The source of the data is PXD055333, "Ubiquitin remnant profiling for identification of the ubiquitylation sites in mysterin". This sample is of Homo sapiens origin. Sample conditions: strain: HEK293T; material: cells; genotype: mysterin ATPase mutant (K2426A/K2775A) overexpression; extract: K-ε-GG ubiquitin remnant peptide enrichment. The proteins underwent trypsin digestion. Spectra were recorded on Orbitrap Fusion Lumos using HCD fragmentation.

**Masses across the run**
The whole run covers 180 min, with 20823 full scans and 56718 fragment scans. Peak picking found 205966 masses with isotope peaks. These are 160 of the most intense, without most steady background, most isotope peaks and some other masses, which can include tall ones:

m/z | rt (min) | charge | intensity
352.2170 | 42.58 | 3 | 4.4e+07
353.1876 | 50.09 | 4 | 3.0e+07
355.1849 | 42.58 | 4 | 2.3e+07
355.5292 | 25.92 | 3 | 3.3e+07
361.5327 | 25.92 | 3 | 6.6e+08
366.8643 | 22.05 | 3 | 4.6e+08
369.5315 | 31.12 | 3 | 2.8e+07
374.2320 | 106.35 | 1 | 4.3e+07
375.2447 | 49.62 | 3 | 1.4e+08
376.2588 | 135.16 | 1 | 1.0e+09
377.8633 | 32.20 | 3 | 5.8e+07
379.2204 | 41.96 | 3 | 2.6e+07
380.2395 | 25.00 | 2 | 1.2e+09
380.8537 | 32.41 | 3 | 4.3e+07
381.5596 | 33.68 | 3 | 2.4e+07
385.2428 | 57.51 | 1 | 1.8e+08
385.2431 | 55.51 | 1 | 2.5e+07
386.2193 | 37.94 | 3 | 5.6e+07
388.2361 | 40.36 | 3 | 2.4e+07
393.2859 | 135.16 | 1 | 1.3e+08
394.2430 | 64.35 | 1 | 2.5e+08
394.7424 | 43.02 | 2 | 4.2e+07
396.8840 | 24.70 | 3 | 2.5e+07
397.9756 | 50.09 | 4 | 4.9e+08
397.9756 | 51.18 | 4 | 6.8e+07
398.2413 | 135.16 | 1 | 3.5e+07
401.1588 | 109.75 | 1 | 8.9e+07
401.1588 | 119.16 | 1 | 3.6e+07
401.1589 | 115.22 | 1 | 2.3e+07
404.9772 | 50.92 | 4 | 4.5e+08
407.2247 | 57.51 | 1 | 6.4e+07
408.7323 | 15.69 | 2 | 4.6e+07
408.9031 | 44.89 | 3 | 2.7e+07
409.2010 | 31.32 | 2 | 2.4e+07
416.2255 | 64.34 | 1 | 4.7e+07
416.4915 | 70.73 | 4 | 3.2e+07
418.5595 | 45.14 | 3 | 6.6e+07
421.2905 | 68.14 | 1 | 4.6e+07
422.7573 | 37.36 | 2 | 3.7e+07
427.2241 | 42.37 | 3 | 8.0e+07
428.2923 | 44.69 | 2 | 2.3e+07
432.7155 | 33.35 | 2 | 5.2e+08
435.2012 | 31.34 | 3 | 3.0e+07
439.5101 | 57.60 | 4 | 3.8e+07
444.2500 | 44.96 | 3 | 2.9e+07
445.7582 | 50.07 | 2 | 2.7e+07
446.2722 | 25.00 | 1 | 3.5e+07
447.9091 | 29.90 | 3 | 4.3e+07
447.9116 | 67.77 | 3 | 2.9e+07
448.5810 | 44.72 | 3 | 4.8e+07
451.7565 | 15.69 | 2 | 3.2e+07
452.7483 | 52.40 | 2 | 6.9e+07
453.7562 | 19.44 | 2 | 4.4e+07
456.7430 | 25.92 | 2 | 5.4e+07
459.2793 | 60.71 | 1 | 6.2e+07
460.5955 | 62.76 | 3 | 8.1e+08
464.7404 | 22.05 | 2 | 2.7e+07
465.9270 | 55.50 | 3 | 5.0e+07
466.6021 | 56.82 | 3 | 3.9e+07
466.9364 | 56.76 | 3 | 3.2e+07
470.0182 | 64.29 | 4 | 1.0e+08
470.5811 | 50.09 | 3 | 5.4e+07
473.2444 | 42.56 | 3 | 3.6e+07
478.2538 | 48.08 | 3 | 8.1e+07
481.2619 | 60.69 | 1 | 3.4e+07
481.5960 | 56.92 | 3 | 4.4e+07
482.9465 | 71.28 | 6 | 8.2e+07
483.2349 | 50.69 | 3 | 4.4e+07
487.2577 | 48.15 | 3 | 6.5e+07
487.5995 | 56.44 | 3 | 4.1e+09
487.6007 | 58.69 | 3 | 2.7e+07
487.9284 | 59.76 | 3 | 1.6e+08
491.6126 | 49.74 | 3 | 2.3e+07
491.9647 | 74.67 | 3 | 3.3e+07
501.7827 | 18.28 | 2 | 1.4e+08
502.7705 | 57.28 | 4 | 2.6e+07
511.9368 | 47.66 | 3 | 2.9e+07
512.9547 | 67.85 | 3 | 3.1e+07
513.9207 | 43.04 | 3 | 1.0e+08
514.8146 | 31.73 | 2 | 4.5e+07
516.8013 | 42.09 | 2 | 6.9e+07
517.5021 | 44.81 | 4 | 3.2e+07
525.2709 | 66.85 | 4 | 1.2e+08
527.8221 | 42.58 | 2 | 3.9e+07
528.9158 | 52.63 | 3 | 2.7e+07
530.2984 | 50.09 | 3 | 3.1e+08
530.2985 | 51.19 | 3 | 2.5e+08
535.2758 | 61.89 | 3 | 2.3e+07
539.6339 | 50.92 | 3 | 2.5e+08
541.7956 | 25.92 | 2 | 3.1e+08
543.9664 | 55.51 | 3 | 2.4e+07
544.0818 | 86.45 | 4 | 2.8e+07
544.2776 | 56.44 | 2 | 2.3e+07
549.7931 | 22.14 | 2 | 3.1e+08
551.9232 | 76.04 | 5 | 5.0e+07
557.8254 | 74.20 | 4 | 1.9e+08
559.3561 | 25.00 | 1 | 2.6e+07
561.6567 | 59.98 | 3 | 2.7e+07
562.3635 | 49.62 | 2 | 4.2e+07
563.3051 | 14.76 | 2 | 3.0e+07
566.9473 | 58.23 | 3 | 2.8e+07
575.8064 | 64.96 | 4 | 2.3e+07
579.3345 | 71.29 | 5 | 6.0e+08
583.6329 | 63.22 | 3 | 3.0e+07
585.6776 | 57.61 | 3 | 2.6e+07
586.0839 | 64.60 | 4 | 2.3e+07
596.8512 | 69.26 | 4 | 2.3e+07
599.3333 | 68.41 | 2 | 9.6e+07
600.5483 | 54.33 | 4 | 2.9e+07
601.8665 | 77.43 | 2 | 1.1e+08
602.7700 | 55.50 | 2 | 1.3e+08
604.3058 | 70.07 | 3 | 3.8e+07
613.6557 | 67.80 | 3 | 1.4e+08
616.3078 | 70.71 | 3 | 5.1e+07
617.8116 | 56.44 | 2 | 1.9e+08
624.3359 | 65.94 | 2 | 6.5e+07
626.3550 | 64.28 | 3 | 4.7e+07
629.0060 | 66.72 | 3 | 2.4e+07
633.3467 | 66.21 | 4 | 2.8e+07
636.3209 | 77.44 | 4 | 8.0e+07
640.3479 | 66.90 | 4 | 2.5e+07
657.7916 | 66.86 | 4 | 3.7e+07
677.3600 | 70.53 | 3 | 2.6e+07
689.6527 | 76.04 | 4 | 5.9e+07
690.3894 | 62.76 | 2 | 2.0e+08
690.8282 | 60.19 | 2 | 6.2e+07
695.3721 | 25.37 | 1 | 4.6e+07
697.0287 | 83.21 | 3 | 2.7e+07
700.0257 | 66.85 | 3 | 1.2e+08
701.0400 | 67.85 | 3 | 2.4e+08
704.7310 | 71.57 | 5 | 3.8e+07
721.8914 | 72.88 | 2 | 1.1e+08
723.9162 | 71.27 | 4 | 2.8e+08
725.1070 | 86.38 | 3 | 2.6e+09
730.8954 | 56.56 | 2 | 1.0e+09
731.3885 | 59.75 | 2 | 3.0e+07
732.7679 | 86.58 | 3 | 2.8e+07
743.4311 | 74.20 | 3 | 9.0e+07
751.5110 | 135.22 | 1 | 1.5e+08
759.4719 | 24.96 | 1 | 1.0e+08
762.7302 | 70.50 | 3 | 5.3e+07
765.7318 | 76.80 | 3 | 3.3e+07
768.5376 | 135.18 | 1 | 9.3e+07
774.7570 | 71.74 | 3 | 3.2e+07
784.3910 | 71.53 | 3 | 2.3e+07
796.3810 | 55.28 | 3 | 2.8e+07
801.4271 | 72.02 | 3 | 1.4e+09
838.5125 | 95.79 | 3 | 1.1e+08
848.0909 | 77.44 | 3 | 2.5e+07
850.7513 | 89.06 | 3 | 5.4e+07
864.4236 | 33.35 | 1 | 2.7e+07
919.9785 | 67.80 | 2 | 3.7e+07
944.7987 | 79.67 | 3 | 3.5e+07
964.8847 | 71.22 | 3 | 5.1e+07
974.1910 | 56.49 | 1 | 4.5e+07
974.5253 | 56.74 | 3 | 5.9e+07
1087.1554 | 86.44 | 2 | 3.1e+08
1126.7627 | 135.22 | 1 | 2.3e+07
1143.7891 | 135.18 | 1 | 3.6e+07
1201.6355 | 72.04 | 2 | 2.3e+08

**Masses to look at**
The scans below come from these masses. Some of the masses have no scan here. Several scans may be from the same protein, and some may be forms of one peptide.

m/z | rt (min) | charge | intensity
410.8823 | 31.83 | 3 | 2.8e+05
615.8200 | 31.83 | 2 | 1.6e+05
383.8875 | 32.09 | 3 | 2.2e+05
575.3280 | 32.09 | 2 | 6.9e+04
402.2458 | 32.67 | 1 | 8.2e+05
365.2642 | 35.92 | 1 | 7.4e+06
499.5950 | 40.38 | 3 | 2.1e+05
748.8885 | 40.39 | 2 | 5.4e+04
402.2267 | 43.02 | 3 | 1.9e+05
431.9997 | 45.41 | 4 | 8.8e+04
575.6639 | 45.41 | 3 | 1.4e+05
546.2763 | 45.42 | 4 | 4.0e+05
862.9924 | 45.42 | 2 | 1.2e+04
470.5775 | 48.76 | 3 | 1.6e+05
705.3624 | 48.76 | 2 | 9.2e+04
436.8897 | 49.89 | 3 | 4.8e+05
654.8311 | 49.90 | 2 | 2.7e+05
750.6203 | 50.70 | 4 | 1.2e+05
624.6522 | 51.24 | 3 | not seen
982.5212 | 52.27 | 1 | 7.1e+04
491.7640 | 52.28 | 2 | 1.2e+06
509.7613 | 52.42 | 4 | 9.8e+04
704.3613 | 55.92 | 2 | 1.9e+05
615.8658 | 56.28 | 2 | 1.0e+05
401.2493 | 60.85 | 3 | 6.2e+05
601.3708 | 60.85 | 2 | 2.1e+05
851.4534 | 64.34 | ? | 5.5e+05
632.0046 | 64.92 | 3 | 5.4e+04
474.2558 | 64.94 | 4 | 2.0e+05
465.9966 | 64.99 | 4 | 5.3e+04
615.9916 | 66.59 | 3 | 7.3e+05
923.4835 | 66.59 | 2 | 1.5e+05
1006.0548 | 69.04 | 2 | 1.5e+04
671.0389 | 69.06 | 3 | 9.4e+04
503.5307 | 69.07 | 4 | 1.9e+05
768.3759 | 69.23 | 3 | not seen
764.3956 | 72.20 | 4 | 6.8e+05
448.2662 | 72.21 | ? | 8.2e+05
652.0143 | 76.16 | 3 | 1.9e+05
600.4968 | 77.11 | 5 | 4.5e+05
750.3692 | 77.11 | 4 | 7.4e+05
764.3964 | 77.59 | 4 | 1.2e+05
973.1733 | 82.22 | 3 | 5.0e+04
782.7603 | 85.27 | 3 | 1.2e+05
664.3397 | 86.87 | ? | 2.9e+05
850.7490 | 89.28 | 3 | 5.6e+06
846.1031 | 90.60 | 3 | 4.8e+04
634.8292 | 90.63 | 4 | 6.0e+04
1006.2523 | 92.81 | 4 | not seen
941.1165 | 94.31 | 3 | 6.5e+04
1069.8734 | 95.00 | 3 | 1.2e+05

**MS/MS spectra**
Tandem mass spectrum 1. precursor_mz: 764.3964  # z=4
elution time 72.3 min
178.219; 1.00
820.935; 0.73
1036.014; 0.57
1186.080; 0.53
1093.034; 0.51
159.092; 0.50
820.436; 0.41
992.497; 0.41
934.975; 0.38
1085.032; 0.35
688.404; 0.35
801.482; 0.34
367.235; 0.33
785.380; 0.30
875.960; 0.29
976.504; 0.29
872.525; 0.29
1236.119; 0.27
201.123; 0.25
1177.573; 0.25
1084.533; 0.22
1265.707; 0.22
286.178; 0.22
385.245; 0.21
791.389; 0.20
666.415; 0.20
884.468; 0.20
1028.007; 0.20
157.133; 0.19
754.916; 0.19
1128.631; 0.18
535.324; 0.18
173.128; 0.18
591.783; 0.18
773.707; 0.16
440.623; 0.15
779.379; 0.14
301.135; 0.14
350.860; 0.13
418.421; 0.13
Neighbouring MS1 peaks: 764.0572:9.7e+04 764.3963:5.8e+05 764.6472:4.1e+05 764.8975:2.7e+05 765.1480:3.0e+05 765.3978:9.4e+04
Annotation:
157.133 a2
159.092 imm. W
173.128 internal TV-CO
201.123 internal TV
286.178 b3
367.235 b4-H2O
385.245 b4
666.415 b7-H2O
688.404 y5
801.482 y6
820.436 y13(2+)
820.935 y13(2+) 13C
872.525 y7
875.960 y14-NH3(2+)
884.468 y14(2+)
934.975 y15(2+)
992.497 y16(2+)
1028.007 b18(2+)
1036.014 y17(2+)
1084.533 y18-NH3(2+)
1085.032 y18-NH3(2+) 13C
1093.034 y18(2+)
1128.631 y9
1177.573 y19-NH3(2+)
1186.080 y19(2+)
1265.707 y10
Best match: LATVISVWNSDTQNPYHQQALAEK[GG]VK, probability 80%; LATVISVWNSDTQNPYHQQALAEKVK[GG], probability 20%
Positional isomers that this scan does not fully resolve.

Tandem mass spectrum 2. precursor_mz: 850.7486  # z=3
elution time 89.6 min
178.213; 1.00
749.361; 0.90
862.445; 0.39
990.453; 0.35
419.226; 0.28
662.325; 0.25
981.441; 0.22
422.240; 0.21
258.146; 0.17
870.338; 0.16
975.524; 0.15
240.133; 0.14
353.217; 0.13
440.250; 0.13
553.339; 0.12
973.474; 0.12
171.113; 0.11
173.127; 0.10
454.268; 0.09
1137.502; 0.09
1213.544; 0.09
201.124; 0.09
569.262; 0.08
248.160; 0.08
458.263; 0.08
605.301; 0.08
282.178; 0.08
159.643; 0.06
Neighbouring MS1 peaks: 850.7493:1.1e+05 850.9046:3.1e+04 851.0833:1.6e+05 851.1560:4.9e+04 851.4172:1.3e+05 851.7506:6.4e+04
Annotation: -
Best match: not identified

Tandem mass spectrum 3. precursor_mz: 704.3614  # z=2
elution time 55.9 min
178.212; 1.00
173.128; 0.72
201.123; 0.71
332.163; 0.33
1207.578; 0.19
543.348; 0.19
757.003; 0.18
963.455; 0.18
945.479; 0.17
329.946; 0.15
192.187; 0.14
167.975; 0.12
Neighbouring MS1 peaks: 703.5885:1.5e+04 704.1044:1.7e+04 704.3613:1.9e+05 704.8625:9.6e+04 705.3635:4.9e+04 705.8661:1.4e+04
Annotation:
173.128 a2
201.123 b2
332.163 b3
945.479 y8-H2O
963.455 y8
1207.578 y10
Best match: TVMLSK[GG]QSESAI, probability 90%

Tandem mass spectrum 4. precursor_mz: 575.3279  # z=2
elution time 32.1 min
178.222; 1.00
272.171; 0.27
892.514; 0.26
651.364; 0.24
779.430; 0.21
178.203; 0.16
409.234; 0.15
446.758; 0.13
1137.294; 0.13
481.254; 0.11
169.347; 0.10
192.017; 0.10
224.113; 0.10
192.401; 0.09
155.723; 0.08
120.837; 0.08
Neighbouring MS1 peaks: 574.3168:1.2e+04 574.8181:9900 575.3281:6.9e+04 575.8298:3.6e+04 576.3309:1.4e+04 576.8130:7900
Annotation:
272.171 y2
409.234 y3
446.758 y6(2+)
651.364 y4
779.430 y5
892.514 y6
Best match: GSILQK[GG]HPR, probability 99%

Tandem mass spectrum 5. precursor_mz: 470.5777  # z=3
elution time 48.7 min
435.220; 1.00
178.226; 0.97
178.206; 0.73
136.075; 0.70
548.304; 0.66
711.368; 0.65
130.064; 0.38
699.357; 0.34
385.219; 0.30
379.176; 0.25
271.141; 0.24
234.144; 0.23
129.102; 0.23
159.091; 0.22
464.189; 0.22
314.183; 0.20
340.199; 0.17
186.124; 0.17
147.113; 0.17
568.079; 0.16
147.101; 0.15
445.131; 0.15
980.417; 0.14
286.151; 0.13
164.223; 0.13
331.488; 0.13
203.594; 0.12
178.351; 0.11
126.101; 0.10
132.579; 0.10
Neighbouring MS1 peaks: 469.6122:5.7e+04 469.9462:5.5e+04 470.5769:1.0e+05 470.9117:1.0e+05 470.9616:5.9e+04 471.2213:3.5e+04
Annotation:
129.102 y1-H2O
136.075 imm. Y
147.113 y1
159.091 imm. W
234.144 y2
286.151 b4(2+)
314.183 b2
385.219 b3
435.220 y4
548.304 y5
699.357 b5
711.368 y6
Best match: AK[GG]AWQYLSNSK, probability 99%

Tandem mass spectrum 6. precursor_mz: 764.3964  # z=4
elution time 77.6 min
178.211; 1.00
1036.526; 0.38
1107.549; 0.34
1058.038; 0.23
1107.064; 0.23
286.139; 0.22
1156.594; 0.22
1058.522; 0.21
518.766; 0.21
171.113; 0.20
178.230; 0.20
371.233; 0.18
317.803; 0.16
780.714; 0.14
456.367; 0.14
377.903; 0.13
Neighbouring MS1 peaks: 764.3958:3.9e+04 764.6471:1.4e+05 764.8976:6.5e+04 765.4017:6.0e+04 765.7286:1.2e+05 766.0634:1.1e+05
Annotation:
171.113 b2
286.139 b3
518.766 y9(2+)
1036.526 y9
1107.064 y19(2+)
1156.594 y20(2+)
Best match: GLDLSSGLVVTSLC[Carbamidomethyl]K[GG]SSSLPASQNNLRH, probability 60%; anything else, probability 40%

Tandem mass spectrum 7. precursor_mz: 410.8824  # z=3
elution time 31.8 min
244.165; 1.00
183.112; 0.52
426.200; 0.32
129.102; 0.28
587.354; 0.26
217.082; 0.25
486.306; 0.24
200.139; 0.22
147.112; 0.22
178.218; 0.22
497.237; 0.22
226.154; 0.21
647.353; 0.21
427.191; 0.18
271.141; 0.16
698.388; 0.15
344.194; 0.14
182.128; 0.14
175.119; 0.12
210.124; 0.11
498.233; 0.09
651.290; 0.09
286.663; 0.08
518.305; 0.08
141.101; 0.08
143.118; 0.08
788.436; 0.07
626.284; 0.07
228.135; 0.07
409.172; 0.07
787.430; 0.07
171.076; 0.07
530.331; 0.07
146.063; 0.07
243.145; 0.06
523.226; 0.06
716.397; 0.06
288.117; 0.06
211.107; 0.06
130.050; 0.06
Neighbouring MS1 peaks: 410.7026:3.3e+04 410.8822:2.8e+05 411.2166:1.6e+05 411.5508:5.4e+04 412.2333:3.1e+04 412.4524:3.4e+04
Annotation:
129.102 y1-H2O
147.112 y1
200.139 a2
210.124 b2-H2O
211.107 b2-NH3
217.082 internal TD
226.154 y2-H2O
228.135 b2
244.165 y2
288.117 internal TDA
344.194 internal TK[GG]
426.200 b4-H2O
427.191 b4-NH3
486.306 y3
497.237 b5-H2O
587.354 y4
626.284 b6-H2O
698.388 y5-H2O
716.397 y5
787.430 y6
Best match: QVTDAETK[GG]PK, probability 99%

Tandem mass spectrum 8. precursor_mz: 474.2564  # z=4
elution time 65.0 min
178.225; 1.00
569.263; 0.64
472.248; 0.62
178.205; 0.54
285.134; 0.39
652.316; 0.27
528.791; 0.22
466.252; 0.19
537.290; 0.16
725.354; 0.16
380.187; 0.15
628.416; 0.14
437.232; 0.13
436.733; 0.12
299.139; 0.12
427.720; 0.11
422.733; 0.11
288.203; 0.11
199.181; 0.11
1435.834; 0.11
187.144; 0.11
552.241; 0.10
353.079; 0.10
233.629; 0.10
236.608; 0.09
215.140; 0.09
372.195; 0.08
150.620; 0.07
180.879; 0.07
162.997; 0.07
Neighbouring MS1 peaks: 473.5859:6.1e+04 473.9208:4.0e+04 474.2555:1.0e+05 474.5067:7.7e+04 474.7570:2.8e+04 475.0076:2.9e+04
Annotation:
236.608 y3(2+)
285.134 y4(2+)
380.187 b6(2+)
427.720 b7-H2O(2+)
436.733 b7(2+)
437.232 b7(2+) 13C
472.248 b8(2+)
528.791 b9(2+)
552.241 y4-NH3
569.263 y4
725.354 y6
Best match: HHFLHSLALLGVPHC[Carbamidomethyl]R, probability 90%

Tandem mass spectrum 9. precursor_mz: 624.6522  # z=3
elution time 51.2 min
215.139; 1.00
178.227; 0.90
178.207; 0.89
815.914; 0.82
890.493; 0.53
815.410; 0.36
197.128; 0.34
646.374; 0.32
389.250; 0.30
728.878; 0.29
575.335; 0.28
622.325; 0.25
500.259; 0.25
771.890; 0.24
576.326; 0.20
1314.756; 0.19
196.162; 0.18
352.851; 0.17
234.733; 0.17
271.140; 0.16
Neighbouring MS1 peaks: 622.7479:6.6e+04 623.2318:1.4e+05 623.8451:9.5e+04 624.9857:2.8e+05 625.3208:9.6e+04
Annotation:
215.139 a2
389.250 y2
500.259 internal AWK[GG]
575.335 y3
646.374 y4
771.890 y13(2+)
815.410 y14(2+)
890.493 y6
Best match: EISSAAAHSQPFAWK[GG]K, probability 90%

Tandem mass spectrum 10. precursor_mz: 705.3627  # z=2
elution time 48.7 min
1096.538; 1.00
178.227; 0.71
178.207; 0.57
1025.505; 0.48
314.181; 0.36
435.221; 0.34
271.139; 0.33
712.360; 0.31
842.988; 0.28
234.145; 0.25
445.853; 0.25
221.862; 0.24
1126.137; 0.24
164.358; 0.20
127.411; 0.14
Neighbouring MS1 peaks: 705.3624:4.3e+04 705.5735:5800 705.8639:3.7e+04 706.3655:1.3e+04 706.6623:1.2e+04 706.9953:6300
Same neutral mass as scan 5, in a different charge state and at about the same time. Shared peaks include that scan's b2, y2 and y4.
Annotation:
234.145 y2
314.181 b2
435.221 y4
1025.505 y8
1096.538 y9
Best match: AK[GG]AWQYLSNSK, probability 90%

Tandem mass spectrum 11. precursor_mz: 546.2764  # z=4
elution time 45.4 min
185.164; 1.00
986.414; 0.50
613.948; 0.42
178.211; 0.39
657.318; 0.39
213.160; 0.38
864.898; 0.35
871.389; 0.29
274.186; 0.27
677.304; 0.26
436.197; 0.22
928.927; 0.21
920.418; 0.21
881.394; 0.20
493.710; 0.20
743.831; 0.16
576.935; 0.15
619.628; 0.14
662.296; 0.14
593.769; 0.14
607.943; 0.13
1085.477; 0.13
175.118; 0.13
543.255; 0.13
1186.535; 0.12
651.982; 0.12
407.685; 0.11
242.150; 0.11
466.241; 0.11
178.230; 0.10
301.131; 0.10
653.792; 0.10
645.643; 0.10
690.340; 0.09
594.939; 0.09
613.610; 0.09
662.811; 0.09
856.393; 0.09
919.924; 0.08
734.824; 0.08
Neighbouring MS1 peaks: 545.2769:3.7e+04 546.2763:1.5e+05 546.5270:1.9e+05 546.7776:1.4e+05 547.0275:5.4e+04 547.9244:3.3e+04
Annotation:
175.118 y1
185.164 a2
213.160 b2
274.186 y2
657.318 y17(3+)
690.340 y18(3+)
Best match: LVESADTPK[GG]ASKGSYMEVR, probability 35%; LVESADTPKASK[GG]GSYMEVR, probability 25%; anything else, probability 40%
Positional isomers that this scan does not fully resolve.

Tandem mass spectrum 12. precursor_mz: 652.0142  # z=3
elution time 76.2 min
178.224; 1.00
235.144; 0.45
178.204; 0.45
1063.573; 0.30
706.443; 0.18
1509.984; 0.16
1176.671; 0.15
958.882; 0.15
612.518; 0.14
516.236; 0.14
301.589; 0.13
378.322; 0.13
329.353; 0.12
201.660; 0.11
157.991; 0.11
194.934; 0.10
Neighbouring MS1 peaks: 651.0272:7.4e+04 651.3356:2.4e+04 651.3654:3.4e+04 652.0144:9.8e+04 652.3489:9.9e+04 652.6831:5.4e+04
Annotation:
235.144 a2
706.443 y6
1063.573 y10
1176.671 y11
Best match: VYGESK[GG]LGGNEIVSFLK, probability 60%; anything else, probability 40%

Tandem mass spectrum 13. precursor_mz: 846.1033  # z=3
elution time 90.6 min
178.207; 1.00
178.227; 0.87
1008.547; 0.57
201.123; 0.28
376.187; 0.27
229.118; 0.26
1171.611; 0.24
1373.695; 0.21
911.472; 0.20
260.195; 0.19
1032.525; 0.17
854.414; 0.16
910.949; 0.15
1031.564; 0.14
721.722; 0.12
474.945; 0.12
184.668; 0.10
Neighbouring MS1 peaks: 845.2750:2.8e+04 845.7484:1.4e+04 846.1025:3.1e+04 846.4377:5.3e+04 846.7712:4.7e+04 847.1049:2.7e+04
Annotation:
201.123 a2
229.118 b2
260.195 y2
376.187 b3
1008.547 y9
1171.611 y10
1373.695 y12
Best match: DIFVK[GG]LTTMAMYPHVTQADLK, probability 90%

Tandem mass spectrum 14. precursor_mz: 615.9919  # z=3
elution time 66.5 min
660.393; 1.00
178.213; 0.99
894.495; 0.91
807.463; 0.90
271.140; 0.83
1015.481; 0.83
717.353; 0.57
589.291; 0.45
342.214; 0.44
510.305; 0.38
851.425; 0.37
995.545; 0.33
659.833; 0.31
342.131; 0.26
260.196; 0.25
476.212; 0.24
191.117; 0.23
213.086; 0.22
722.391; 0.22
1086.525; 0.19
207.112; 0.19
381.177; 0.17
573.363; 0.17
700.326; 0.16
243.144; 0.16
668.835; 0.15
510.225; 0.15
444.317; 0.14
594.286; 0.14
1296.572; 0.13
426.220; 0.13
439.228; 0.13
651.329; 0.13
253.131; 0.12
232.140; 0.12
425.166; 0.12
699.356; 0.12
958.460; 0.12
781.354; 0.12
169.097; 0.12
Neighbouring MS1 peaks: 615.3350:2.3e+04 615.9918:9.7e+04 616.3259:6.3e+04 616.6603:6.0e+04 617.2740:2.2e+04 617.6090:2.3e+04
Annotation:
169.097 internal PA
213.086 internal PD
260.196 y2
342.131 internal PDE
342.214 b2
381.177 internal PAPD
426.220 b7(2+)
444.317 y4
510.225 internal PAPDE
510.305 b4
573.363 y5
659.833 y12-H2O(2+)
660.393 y6
668.835 y12(2+)
722.391 b6
807.463 y7
851.425 b7
894.495 y8
995.545 y9
Best match: VK[GG]PAPDETSFSEALLK, probability 99%

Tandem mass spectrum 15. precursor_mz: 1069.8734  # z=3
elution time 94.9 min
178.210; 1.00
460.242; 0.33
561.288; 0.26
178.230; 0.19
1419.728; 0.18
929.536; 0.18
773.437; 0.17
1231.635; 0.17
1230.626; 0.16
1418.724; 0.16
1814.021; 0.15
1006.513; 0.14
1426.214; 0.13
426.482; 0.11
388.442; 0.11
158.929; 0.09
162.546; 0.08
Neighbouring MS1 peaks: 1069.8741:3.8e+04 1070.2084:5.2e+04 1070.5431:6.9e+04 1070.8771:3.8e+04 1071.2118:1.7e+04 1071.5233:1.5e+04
Annotation:
460.242 y4
561.288 y5
773.437 y7
929.536 y9
1230.626 y11
1231.635 y11 13C
1418.724 y13
1419.728 y13 13C
Best match: K[GG]ILGQEGDASYLASEISTWDGVIVTPSEK, probability 60%; anything else, probability 40%

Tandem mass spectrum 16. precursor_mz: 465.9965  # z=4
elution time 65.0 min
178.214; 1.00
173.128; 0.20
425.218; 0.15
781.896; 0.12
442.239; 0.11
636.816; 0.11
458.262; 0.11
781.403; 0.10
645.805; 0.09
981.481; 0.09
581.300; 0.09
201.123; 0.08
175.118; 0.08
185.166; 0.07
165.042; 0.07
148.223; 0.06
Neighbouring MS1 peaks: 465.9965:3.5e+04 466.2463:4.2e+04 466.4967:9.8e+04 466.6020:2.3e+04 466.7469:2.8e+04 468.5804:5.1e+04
Annotation:
173.128 a2
175.118 y1
201.123 b2
442.239 y6(2+)
458.262 b5
581.300 y8(2+)
636.816 y9-H2O(2+)
645.805 y9(2+)
781.403 y12(2+)
Best match: TVVTGIEMFHK[GG]SLER, probability 99%

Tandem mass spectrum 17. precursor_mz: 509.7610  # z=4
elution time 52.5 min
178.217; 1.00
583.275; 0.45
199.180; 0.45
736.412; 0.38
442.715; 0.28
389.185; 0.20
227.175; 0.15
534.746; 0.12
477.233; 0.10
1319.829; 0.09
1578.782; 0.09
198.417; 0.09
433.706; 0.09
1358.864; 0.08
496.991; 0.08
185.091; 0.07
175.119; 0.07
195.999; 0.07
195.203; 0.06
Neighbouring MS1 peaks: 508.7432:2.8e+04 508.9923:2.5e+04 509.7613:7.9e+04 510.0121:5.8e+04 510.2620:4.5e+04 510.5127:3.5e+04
Annotation:
175.119 y1
199.180 a2
227.175 b2
389.185 y10(3+)
477.233 y8(2+)
534.746 y9(2+)
583.275 y10(2+)
736.412 y6
Best match: LLTTK[GG]EAPDGC[Carbamidomethyl]PDHVLR, probability 90%

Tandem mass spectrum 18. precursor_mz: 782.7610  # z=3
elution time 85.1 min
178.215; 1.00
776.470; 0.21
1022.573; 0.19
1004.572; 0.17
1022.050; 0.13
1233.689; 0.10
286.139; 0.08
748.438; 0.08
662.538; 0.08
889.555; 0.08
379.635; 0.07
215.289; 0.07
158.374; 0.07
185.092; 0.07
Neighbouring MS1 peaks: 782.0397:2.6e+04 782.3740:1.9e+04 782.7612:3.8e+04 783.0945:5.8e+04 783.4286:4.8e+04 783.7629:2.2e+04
Annotation:
185.092 b2-H2O
286.139 b3-H2O
776.470 y6
889.555 y7
1233.689 y10
Best match: TTTPQQTK[GG]ITQDIFQQLLK, probability 90%

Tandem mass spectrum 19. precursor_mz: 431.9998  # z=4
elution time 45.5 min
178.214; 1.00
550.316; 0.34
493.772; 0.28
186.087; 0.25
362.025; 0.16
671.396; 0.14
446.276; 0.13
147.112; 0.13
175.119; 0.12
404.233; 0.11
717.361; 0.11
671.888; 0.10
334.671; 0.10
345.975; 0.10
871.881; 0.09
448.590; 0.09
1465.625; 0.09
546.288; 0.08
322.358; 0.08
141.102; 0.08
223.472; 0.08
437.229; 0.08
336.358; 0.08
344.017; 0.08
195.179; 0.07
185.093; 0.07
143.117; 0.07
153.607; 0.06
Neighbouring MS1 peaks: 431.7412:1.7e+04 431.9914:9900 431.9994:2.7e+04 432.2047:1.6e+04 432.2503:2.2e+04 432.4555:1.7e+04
Annotation:
175.119 y1
186.087 b2
404.233 y4
437.229 y8(2+)
493.772 y9(2+)
550.316 y10(2+)
671.396 y11(2+)
717.361 y7
Best match: GQVVK[GG]IIRPSETAGR, probability 99%

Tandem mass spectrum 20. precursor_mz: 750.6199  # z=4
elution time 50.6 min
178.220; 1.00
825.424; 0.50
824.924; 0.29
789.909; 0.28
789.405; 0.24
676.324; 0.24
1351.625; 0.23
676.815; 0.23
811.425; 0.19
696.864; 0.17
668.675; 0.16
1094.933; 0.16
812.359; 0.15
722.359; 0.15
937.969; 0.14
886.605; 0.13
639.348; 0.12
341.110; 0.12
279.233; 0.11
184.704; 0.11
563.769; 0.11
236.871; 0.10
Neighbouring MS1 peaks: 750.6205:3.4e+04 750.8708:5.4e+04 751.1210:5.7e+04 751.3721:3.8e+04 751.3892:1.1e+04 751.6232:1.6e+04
Annotation:
639.348 b11(2+)
676.324 y12(2+)
696.864 b12(2+)
789.405 b14(2+)
789.909 b14(2+) 13C
812.359 y8
824.924 b15(2+)
825.424 b15(2+) 13C
937.969 b17(2+)
1351.625 y12
Best match: RPLRPQVVTDDDGQAPEAK[GG]DGSSFSGR, probability 60%; anything else, probability 40%

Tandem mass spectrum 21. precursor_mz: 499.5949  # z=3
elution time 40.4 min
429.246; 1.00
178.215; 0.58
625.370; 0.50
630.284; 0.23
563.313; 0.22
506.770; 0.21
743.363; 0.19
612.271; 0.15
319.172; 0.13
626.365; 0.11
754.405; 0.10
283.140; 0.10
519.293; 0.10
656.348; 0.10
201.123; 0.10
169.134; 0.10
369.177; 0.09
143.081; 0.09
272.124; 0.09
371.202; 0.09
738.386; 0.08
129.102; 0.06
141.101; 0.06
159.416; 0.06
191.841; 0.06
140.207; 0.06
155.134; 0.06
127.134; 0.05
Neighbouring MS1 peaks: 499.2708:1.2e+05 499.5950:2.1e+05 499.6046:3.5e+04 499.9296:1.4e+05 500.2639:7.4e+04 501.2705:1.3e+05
Annotation:
129.102 y1-H2O
201.123 internal SI
283.140 b2-NH3
429.246 y4
612.271 b5-H2O
625.370 y6
630.284 b5
743.363 b6
754.405 y7
Best match: K[GG]GQDSIEPVPGQK, probability 90%

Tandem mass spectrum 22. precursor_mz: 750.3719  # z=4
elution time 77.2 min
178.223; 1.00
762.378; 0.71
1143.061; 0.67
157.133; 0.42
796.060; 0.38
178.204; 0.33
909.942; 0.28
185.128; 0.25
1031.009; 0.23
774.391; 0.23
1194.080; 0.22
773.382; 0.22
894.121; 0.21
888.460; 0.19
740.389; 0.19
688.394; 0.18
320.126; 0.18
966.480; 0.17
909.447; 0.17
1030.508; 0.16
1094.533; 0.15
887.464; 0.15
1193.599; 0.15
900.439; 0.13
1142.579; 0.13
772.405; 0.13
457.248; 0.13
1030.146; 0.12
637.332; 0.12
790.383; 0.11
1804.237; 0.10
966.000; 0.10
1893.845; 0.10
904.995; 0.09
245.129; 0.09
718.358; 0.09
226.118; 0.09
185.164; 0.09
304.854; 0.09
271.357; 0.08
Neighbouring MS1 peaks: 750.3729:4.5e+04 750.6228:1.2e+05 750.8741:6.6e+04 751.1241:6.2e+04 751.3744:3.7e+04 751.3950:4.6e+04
Annotation:
157.133 a2
185.128 b2
226.118 internal PQ
637.332 y5
762.378 y17(3+)
774.391 y6
796.060 y18(3+)
887.464 y7
900.439 y13-H2O(2+)
909.447 y13(2+)
909.942 y13(2+) 13C
966.000 y14(2+)
1030.508 y15(2+)
1031.009 y15(2+) 13C
1094.533 y16(2+)
1143.061 y17(2+)
1193.599 y18(2+)
Best match: ALEEGLTPQEIC[Carbamidomethyl]DK[GG]YHIIHADIYR, probability 90%

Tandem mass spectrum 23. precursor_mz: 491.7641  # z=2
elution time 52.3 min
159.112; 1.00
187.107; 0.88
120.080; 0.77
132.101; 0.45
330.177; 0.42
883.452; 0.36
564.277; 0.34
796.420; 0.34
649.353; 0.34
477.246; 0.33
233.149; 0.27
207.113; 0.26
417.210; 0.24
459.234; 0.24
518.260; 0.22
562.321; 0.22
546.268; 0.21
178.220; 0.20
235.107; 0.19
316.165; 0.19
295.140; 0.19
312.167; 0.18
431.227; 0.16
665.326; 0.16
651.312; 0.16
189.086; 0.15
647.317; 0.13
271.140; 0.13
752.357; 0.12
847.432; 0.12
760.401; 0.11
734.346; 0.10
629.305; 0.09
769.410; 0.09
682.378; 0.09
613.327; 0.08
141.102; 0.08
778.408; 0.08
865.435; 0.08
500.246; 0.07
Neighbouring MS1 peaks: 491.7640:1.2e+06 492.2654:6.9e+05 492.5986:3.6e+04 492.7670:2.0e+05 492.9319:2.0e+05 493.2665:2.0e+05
Annotation:
120.080 imm. F
132.101 y1
159.112 a2
187.107 b2
189.086 internal ST
207.113 internal SF-CO
233.149 y2
235.107 internal SF
312.167 internal SK[GG]-H2O
316.165 b3-H2O
330.177 internal SK[GG]
417.210 b7-H2O(2+)
431.227 internal K[GG]ST
459.234 internal FSK[GG]-H2O
477.246 internal FSK[GG]
518.260 internal SK[GG]ST
562.321 y4
564.277 internal SFSK[GG]
649.353 y5
778.408 y6-H2O
796.420 y6
865.435 y7-H2O
883.452 y7
Best match: VSFSK[GG]STI, probability 99%

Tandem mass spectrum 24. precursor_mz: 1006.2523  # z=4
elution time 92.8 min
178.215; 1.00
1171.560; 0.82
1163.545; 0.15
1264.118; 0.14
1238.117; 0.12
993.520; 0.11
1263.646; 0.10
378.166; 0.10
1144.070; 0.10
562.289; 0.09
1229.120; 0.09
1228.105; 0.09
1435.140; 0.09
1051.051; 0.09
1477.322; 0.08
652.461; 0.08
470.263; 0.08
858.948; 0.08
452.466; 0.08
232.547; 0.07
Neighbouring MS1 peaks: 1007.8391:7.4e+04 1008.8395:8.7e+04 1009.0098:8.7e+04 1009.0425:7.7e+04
Annotation:
470.263 y4
858.948 y14(2+)
993.520 y17(2+)
1051.051 y18(2+)
1144.070 y19(2+)
1229.120 y21-H2O(2+)
1238.117 y21(2+)
Best match: ILGQEGDASYLASEISTWDGVIVTPSEK[GG]AYEKPPEK, probability 35%; ILGQEGDASYLASEISTWDGVIVTPSEKAYEK[GG]PPEK, probability 25%; anything else, probability 40%
Positional isomers that this scan does not fully resolve.

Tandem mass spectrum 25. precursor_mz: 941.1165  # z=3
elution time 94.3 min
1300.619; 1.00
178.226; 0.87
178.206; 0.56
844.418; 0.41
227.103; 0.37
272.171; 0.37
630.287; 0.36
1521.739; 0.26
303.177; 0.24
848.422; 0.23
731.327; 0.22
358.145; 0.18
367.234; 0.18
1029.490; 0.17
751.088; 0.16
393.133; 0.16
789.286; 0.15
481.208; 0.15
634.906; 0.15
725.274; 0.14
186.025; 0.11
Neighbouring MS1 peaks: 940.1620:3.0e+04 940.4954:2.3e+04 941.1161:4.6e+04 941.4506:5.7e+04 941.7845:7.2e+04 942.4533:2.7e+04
Annotation:
303.177 y2
358.145 internal PEM
481.208 internal M[Oxidation]FVS
630.287 y5
731.327 y6
844.418 y7
1300.619 y11
1521.739 b13
Best match: AGM[Oxidation]FVSK[GG]FFGGYVPEMVLTPDDQR, probability 60%; anything else, probability 40%

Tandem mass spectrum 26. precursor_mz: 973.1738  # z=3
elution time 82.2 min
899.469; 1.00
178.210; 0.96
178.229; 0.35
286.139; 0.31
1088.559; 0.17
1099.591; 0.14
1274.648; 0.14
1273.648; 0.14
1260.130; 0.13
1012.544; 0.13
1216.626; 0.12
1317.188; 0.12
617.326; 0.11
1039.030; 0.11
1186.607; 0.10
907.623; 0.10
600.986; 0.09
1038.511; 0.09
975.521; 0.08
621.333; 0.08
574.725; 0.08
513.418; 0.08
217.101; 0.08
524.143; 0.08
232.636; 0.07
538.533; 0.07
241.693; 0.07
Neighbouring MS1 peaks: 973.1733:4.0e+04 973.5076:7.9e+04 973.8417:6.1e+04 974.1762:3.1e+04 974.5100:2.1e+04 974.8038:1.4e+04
Annotation:
286.139 b3
899.469 y8
1012.544 y9
1038.511 y18(2+)
1099.591 y10
1186.607 y11
1216.626 y22(2+)
1260.130 y23(2+)
1273.648 y12
1274.648 y12 13C
Best match: GLDLSSGLVVTSLC[Carbamidomethyl]K[GG]SSSLPASQNNLR, probability 90%

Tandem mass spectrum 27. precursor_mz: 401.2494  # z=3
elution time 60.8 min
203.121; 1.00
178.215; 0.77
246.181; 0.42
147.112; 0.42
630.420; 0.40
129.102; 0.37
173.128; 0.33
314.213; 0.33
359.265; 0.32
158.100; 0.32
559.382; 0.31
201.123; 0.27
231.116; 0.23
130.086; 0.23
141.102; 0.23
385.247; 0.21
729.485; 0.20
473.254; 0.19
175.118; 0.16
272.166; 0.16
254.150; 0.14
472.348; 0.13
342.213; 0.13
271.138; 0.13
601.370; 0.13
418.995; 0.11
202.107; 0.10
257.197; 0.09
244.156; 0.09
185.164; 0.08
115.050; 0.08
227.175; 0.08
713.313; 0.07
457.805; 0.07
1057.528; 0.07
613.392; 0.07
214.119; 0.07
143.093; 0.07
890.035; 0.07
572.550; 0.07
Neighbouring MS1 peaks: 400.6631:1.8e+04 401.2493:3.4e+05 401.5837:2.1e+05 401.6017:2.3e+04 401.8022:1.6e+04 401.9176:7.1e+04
Annotation:
129.102 y1-H2O
130.086 y1-NH3
147.112 y1
173.128 internal SL-CO
201.123 internal SL
203.121 a2
227.175 internal LL
231.116 b2
246.181 y2
342.213 internal VK[GG]
359.265 y3
385.247 internal ASLL
472.348 y4
473.254 b3
559.382 y5
601.370 p(2+)
613.392 y6-NH3
630.420 y6
729.485 y7
Best match: MVK[GG]VASLLVK, probability 99%

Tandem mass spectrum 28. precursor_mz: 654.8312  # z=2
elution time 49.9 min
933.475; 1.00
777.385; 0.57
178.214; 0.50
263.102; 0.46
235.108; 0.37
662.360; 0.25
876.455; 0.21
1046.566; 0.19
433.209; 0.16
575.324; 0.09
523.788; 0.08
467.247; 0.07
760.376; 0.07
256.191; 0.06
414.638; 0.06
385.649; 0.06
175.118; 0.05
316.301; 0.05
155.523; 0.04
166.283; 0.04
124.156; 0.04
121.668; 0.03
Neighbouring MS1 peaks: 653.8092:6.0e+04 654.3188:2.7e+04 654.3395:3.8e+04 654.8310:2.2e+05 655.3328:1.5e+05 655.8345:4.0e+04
Annotation:
175.118 y1
235.108 a2
263.102 b2
433.209 b4
467.247 y8(2+)
523.788 y9(2+)
575.324 y4
662.360 y5
777.385 y6
876.455 y7
933.475 y8
1046.566 y9
Best match: DFIGVDSTGK[GG]R, probability 99%

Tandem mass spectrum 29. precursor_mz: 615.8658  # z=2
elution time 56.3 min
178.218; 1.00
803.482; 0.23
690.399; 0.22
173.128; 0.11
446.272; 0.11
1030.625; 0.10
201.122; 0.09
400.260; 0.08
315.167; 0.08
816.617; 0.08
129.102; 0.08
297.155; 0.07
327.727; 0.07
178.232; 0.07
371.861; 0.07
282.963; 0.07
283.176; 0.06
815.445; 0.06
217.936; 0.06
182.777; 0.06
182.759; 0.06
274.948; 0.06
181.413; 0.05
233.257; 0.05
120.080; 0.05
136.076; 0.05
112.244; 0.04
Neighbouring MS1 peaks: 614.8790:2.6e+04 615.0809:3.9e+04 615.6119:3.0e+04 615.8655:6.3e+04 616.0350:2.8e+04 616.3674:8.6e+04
Annotation:
129.102 y1-H2O
173.128 a2
201.122 b2
297.155 b3-H2O
315.167 b3
446.272 y3
690.399 y5
803.482 y6
Best match: VTNLLMLK[GG]GK, probability 85%; VTNILMLK[GG]GK, probability 15%
The sequence fits with Ile and with Leu.

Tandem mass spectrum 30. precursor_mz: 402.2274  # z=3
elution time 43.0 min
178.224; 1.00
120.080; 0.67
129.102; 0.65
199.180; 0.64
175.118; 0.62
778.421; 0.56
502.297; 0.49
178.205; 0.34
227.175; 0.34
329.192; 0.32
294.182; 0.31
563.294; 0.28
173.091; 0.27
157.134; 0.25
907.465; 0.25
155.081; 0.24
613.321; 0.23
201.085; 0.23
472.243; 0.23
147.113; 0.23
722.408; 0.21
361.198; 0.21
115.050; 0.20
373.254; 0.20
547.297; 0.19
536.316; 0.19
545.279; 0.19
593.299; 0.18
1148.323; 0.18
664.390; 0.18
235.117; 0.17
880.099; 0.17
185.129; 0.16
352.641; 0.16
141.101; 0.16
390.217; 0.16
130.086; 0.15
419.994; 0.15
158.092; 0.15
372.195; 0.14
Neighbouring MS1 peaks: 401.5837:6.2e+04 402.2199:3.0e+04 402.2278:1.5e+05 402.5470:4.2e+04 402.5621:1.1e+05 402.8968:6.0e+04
Annotation:
120.080 imm. F
129.102 y1-H2O
130.086 y1-NH3
147.113 y1
199.180 a2
227.175 b2
294.182 y2
361.198 y6(2+)
536.316 y3
778.421 y7
907.465 y8
Best match: ILAEGGGAK[GG]FK, probability 99%

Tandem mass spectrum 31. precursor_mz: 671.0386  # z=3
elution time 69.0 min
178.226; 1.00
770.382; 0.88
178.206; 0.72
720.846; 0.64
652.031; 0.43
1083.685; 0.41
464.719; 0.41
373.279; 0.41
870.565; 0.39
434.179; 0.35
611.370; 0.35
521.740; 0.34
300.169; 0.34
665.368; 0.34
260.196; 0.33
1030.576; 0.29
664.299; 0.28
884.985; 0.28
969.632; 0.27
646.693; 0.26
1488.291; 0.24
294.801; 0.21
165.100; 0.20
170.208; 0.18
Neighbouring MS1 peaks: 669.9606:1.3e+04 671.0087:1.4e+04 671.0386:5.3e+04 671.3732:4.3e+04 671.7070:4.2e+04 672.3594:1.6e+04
Annotation:
260.196 y2
300.169 b2
373.279 y3
464.719 b8(2+)
521.740 b9(2+)
664.299 b12(2+)
665.368 p-NH3(3+)
720.846 b13(2+)
770.382 b14(2+)
870.565 y8
884.985 y17(2+)
969.632 y9
1083.685 y10
Best match: K[GG]GTMTTGHNVADLVVILK, probability 99%

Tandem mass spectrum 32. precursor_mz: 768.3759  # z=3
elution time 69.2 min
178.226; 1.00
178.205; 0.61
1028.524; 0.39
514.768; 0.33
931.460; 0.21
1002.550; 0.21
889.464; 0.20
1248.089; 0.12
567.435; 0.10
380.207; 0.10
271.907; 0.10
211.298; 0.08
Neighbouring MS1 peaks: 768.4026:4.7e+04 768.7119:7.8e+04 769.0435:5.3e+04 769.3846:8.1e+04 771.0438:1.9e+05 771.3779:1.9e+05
Annotation:
514.768 y10(2+)
931.460 y9
1028.524 y10
Best match: [Acetyl]-TGSNEFK[GG]LNQPPEDGISSVK, probability 60%; anything else, probability 40%

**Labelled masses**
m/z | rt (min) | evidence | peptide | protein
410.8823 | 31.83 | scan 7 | QVTDAETK[GG]PK | BUB3
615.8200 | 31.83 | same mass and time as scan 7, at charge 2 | QVTDAETK[GG]PK | BUB3
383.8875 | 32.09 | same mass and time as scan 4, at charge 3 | GSILQK[GG]HPR | EIF2B3
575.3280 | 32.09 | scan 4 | GSILQK[GG]HPR | EIF2B3
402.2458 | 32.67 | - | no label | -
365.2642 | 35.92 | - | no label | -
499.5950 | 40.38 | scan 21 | K[GG]GQDSIEPVPGQK | EIF2B3
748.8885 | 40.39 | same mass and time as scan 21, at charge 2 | K[GG]GQDSIEPVPGQK | EIF2B3
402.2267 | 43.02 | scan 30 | ILAEGGGAK[GG]FK | TUFM
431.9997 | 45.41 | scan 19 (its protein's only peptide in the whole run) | GQVVK[GG]IIRPSETAGR | POLR2E (rests on one peptide)
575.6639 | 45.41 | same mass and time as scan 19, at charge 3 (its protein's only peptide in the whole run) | GQVVK[GG]IIRPSETAGR | POLR2E (rests on one peptide)
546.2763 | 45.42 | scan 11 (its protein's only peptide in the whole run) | LVESADTPK[GG]ASKGSYMEVR (only a guess) | ELFN1, if the peptide is right (rests on one peptide)
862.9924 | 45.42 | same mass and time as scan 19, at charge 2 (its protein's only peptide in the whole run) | GQVVK[GG]IIRPSETAGR | POLR2E (rests on one peptide)
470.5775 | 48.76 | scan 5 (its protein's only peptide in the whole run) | AK[GG]AWQYLSNSK | TBC1D10B (rests on one peptide)
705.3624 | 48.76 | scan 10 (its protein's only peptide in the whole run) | AK[GG]AWQYLSNSK | TBC1D10B (rests on one peptide)
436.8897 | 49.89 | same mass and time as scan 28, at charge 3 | DFIGVDSTGK[GG]R | EIF2B3
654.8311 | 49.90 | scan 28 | DFIGVDSTGK[GG]R | EIF2B3
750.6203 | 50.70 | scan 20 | RPLRPQVVTDDDGQAPEAK[GG]DGSSFSGR (uncertain) | APMAP, if the peptide is right
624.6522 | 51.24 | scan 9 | EISSAAAHSQPFAWK[GG]K | GEMIN4
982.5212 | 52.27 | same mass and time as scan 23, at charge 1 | VSFSK[GG]STI | PTBP1 (or a close relative)
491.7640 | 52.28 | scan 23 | VSFSK[GG]STI | PTBP1 (or a close relative)
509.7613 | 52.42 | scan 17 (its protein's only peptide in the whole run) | LLTTK[GG]EAPDGC[Carbamidomethyl]PDHVLR | NCDN (rests on one peptide)
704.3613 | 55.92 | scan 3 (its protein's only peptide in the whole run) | TVMLSK[GG]QSESAI | FLVCR1 (rests on one peptide)
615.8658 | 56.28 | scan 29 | VTNLLMLK[GG]GK | PTBP1 (or a close relative)
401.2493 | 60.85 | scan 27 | MVK[GG]VASLLVK | HPRT1
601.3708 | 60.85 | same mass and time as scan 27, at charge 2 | MVK[GG]VASLLVK | HPRT1
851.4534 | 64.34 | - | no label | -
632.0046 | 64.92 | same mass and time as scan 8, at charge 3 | HHFLHSLALLGVPHC[Carbamidomethyl]R | TMEM256
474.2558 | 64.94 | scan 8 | HHFLHSLALLGVPHC[Carbamidomethyl]R | TMEM256
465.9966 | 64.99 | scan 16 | TVVTGIEMFHK[GG]SLER | TUFM
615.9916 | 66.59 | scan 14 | VK[GG]PAPDETSFSEALLK | ILF2
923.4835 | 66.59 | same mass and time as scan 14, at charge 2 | VK[GG]PAPDETSFSEALLK | ILF2
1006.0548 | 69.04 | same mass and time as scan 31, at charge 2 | K[GG]GTMTTGHNVADLVVILK | ILF2
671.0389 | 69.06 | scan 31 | K[GG]GTMTTGHNVADLVVILK | ILF2
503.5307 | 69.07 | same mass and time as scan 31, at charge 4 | K[GG]GTMTTGHNVADLVVILK | ILF2
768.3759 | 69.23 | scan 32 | [Acetyl]-TGSNEFK[GG]LNQPPEDGISSVK (uncertain) | BUB3, if the peptide is right
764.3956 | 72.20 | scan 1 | LATVISVWNSDTQNPYHQQALAEK[GG]VK (site uncertain) | GEMIN4
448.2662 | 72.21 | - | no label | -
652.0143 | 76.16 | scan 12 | VYGESK[GG]LGGNEIVSFLK (uncertain) | DPM1, if the peptide is right
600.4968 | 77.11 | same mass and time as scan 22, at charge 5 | ALEEGLTPQEIC[Carbamidomethyl]DK[GG]YHIIHADIYR | MARS1
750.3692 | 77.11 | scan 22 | ALEEGLTPQEIC[Carbamidomethyl]DK[GG]YHIIHADIYR | MARS1
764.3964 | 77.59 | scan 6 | GLDLSSGLVVTSLC[Carbamidomethyl]K[GG]SSSLPASQNNLRH (uncertain) | ARL2BP, if the peptide is right
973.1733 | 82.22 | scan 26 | GLDLSSGLVVTSLC[Carbamidomethyl]K[GG]SSSLPASQNNLR | ARL2BP
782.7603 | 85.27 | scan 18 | TTTPQQTK[GG]ITQDIFQQLLK | MARS1
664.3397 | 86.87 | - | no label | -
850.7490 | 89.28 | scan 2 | no label | -
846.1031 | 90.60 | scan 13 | DIFVK[GG]LTTMAMYPHVTQADLK | RHOT1
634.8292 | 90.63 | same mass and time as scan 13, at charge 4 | DIFVK[GG]LTTMAMYPHVTQADLK | RHOT1
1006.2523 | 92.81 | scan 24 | ILGQEGDASYLASEISTWDGVIVTPSEK[GG]AYEKPPEK (only a guess) | ILF2, if the peptide is right
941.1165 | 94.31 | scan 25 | AGM[Oxidation]FVSK[GG]FFGGYVPEMVLTPDDQR (uncertain) | MARS1, if the peptide is right
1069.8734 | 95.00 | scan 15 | K[GG]ILGQEGDASYLASEISTWDGVIVTPSEK (uncertain) | ILF2, if the peptide is right

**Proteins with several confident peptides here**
- Scans 1 and 9: 2 peptides of Gem-associated protein 4 (GEMIN4, P57678). These scans cover residues 52-67 and 269-294 of its 1058 residues.
- Scans 4, 21 and 28: 3 peptides of Translation initiation factor eIF2B subunit gamma (EIF2B3, Q9NR50). These scans cover residues 134-146, 156-166 and 184-192 of its 452 residues.
- Scans 14 and 31: 2 peptides of Interleukin enhancer-binding factor 2 (ILF2, Q12905). These scans cover residues 44-59 and 110-127 of its 390 residues. Scans 15 and 24 may belong here too.
- Scans 16 and 30: 2 peptides of Elongation factor Tu, mitochondrial (TUFM, P49411). These scans cover residues 83-93 and 304-318 of its 455 residues.
- Scans 18 and 22: 2 peptides of Methionine--tRNA ligase, cytoplasmic (MARS1, P56192). These scans cover residues 322-345 and 357-375 of its 900 residues. Scan 25 may belong here too.
- Scans 23 and 29: 2 peptides of Polypyrimidine tract-binding protein 1 (PTBP1, P26599). These scans cover residues 85-94 and 550-557 of its 557 residues. Each could also come from a close relative.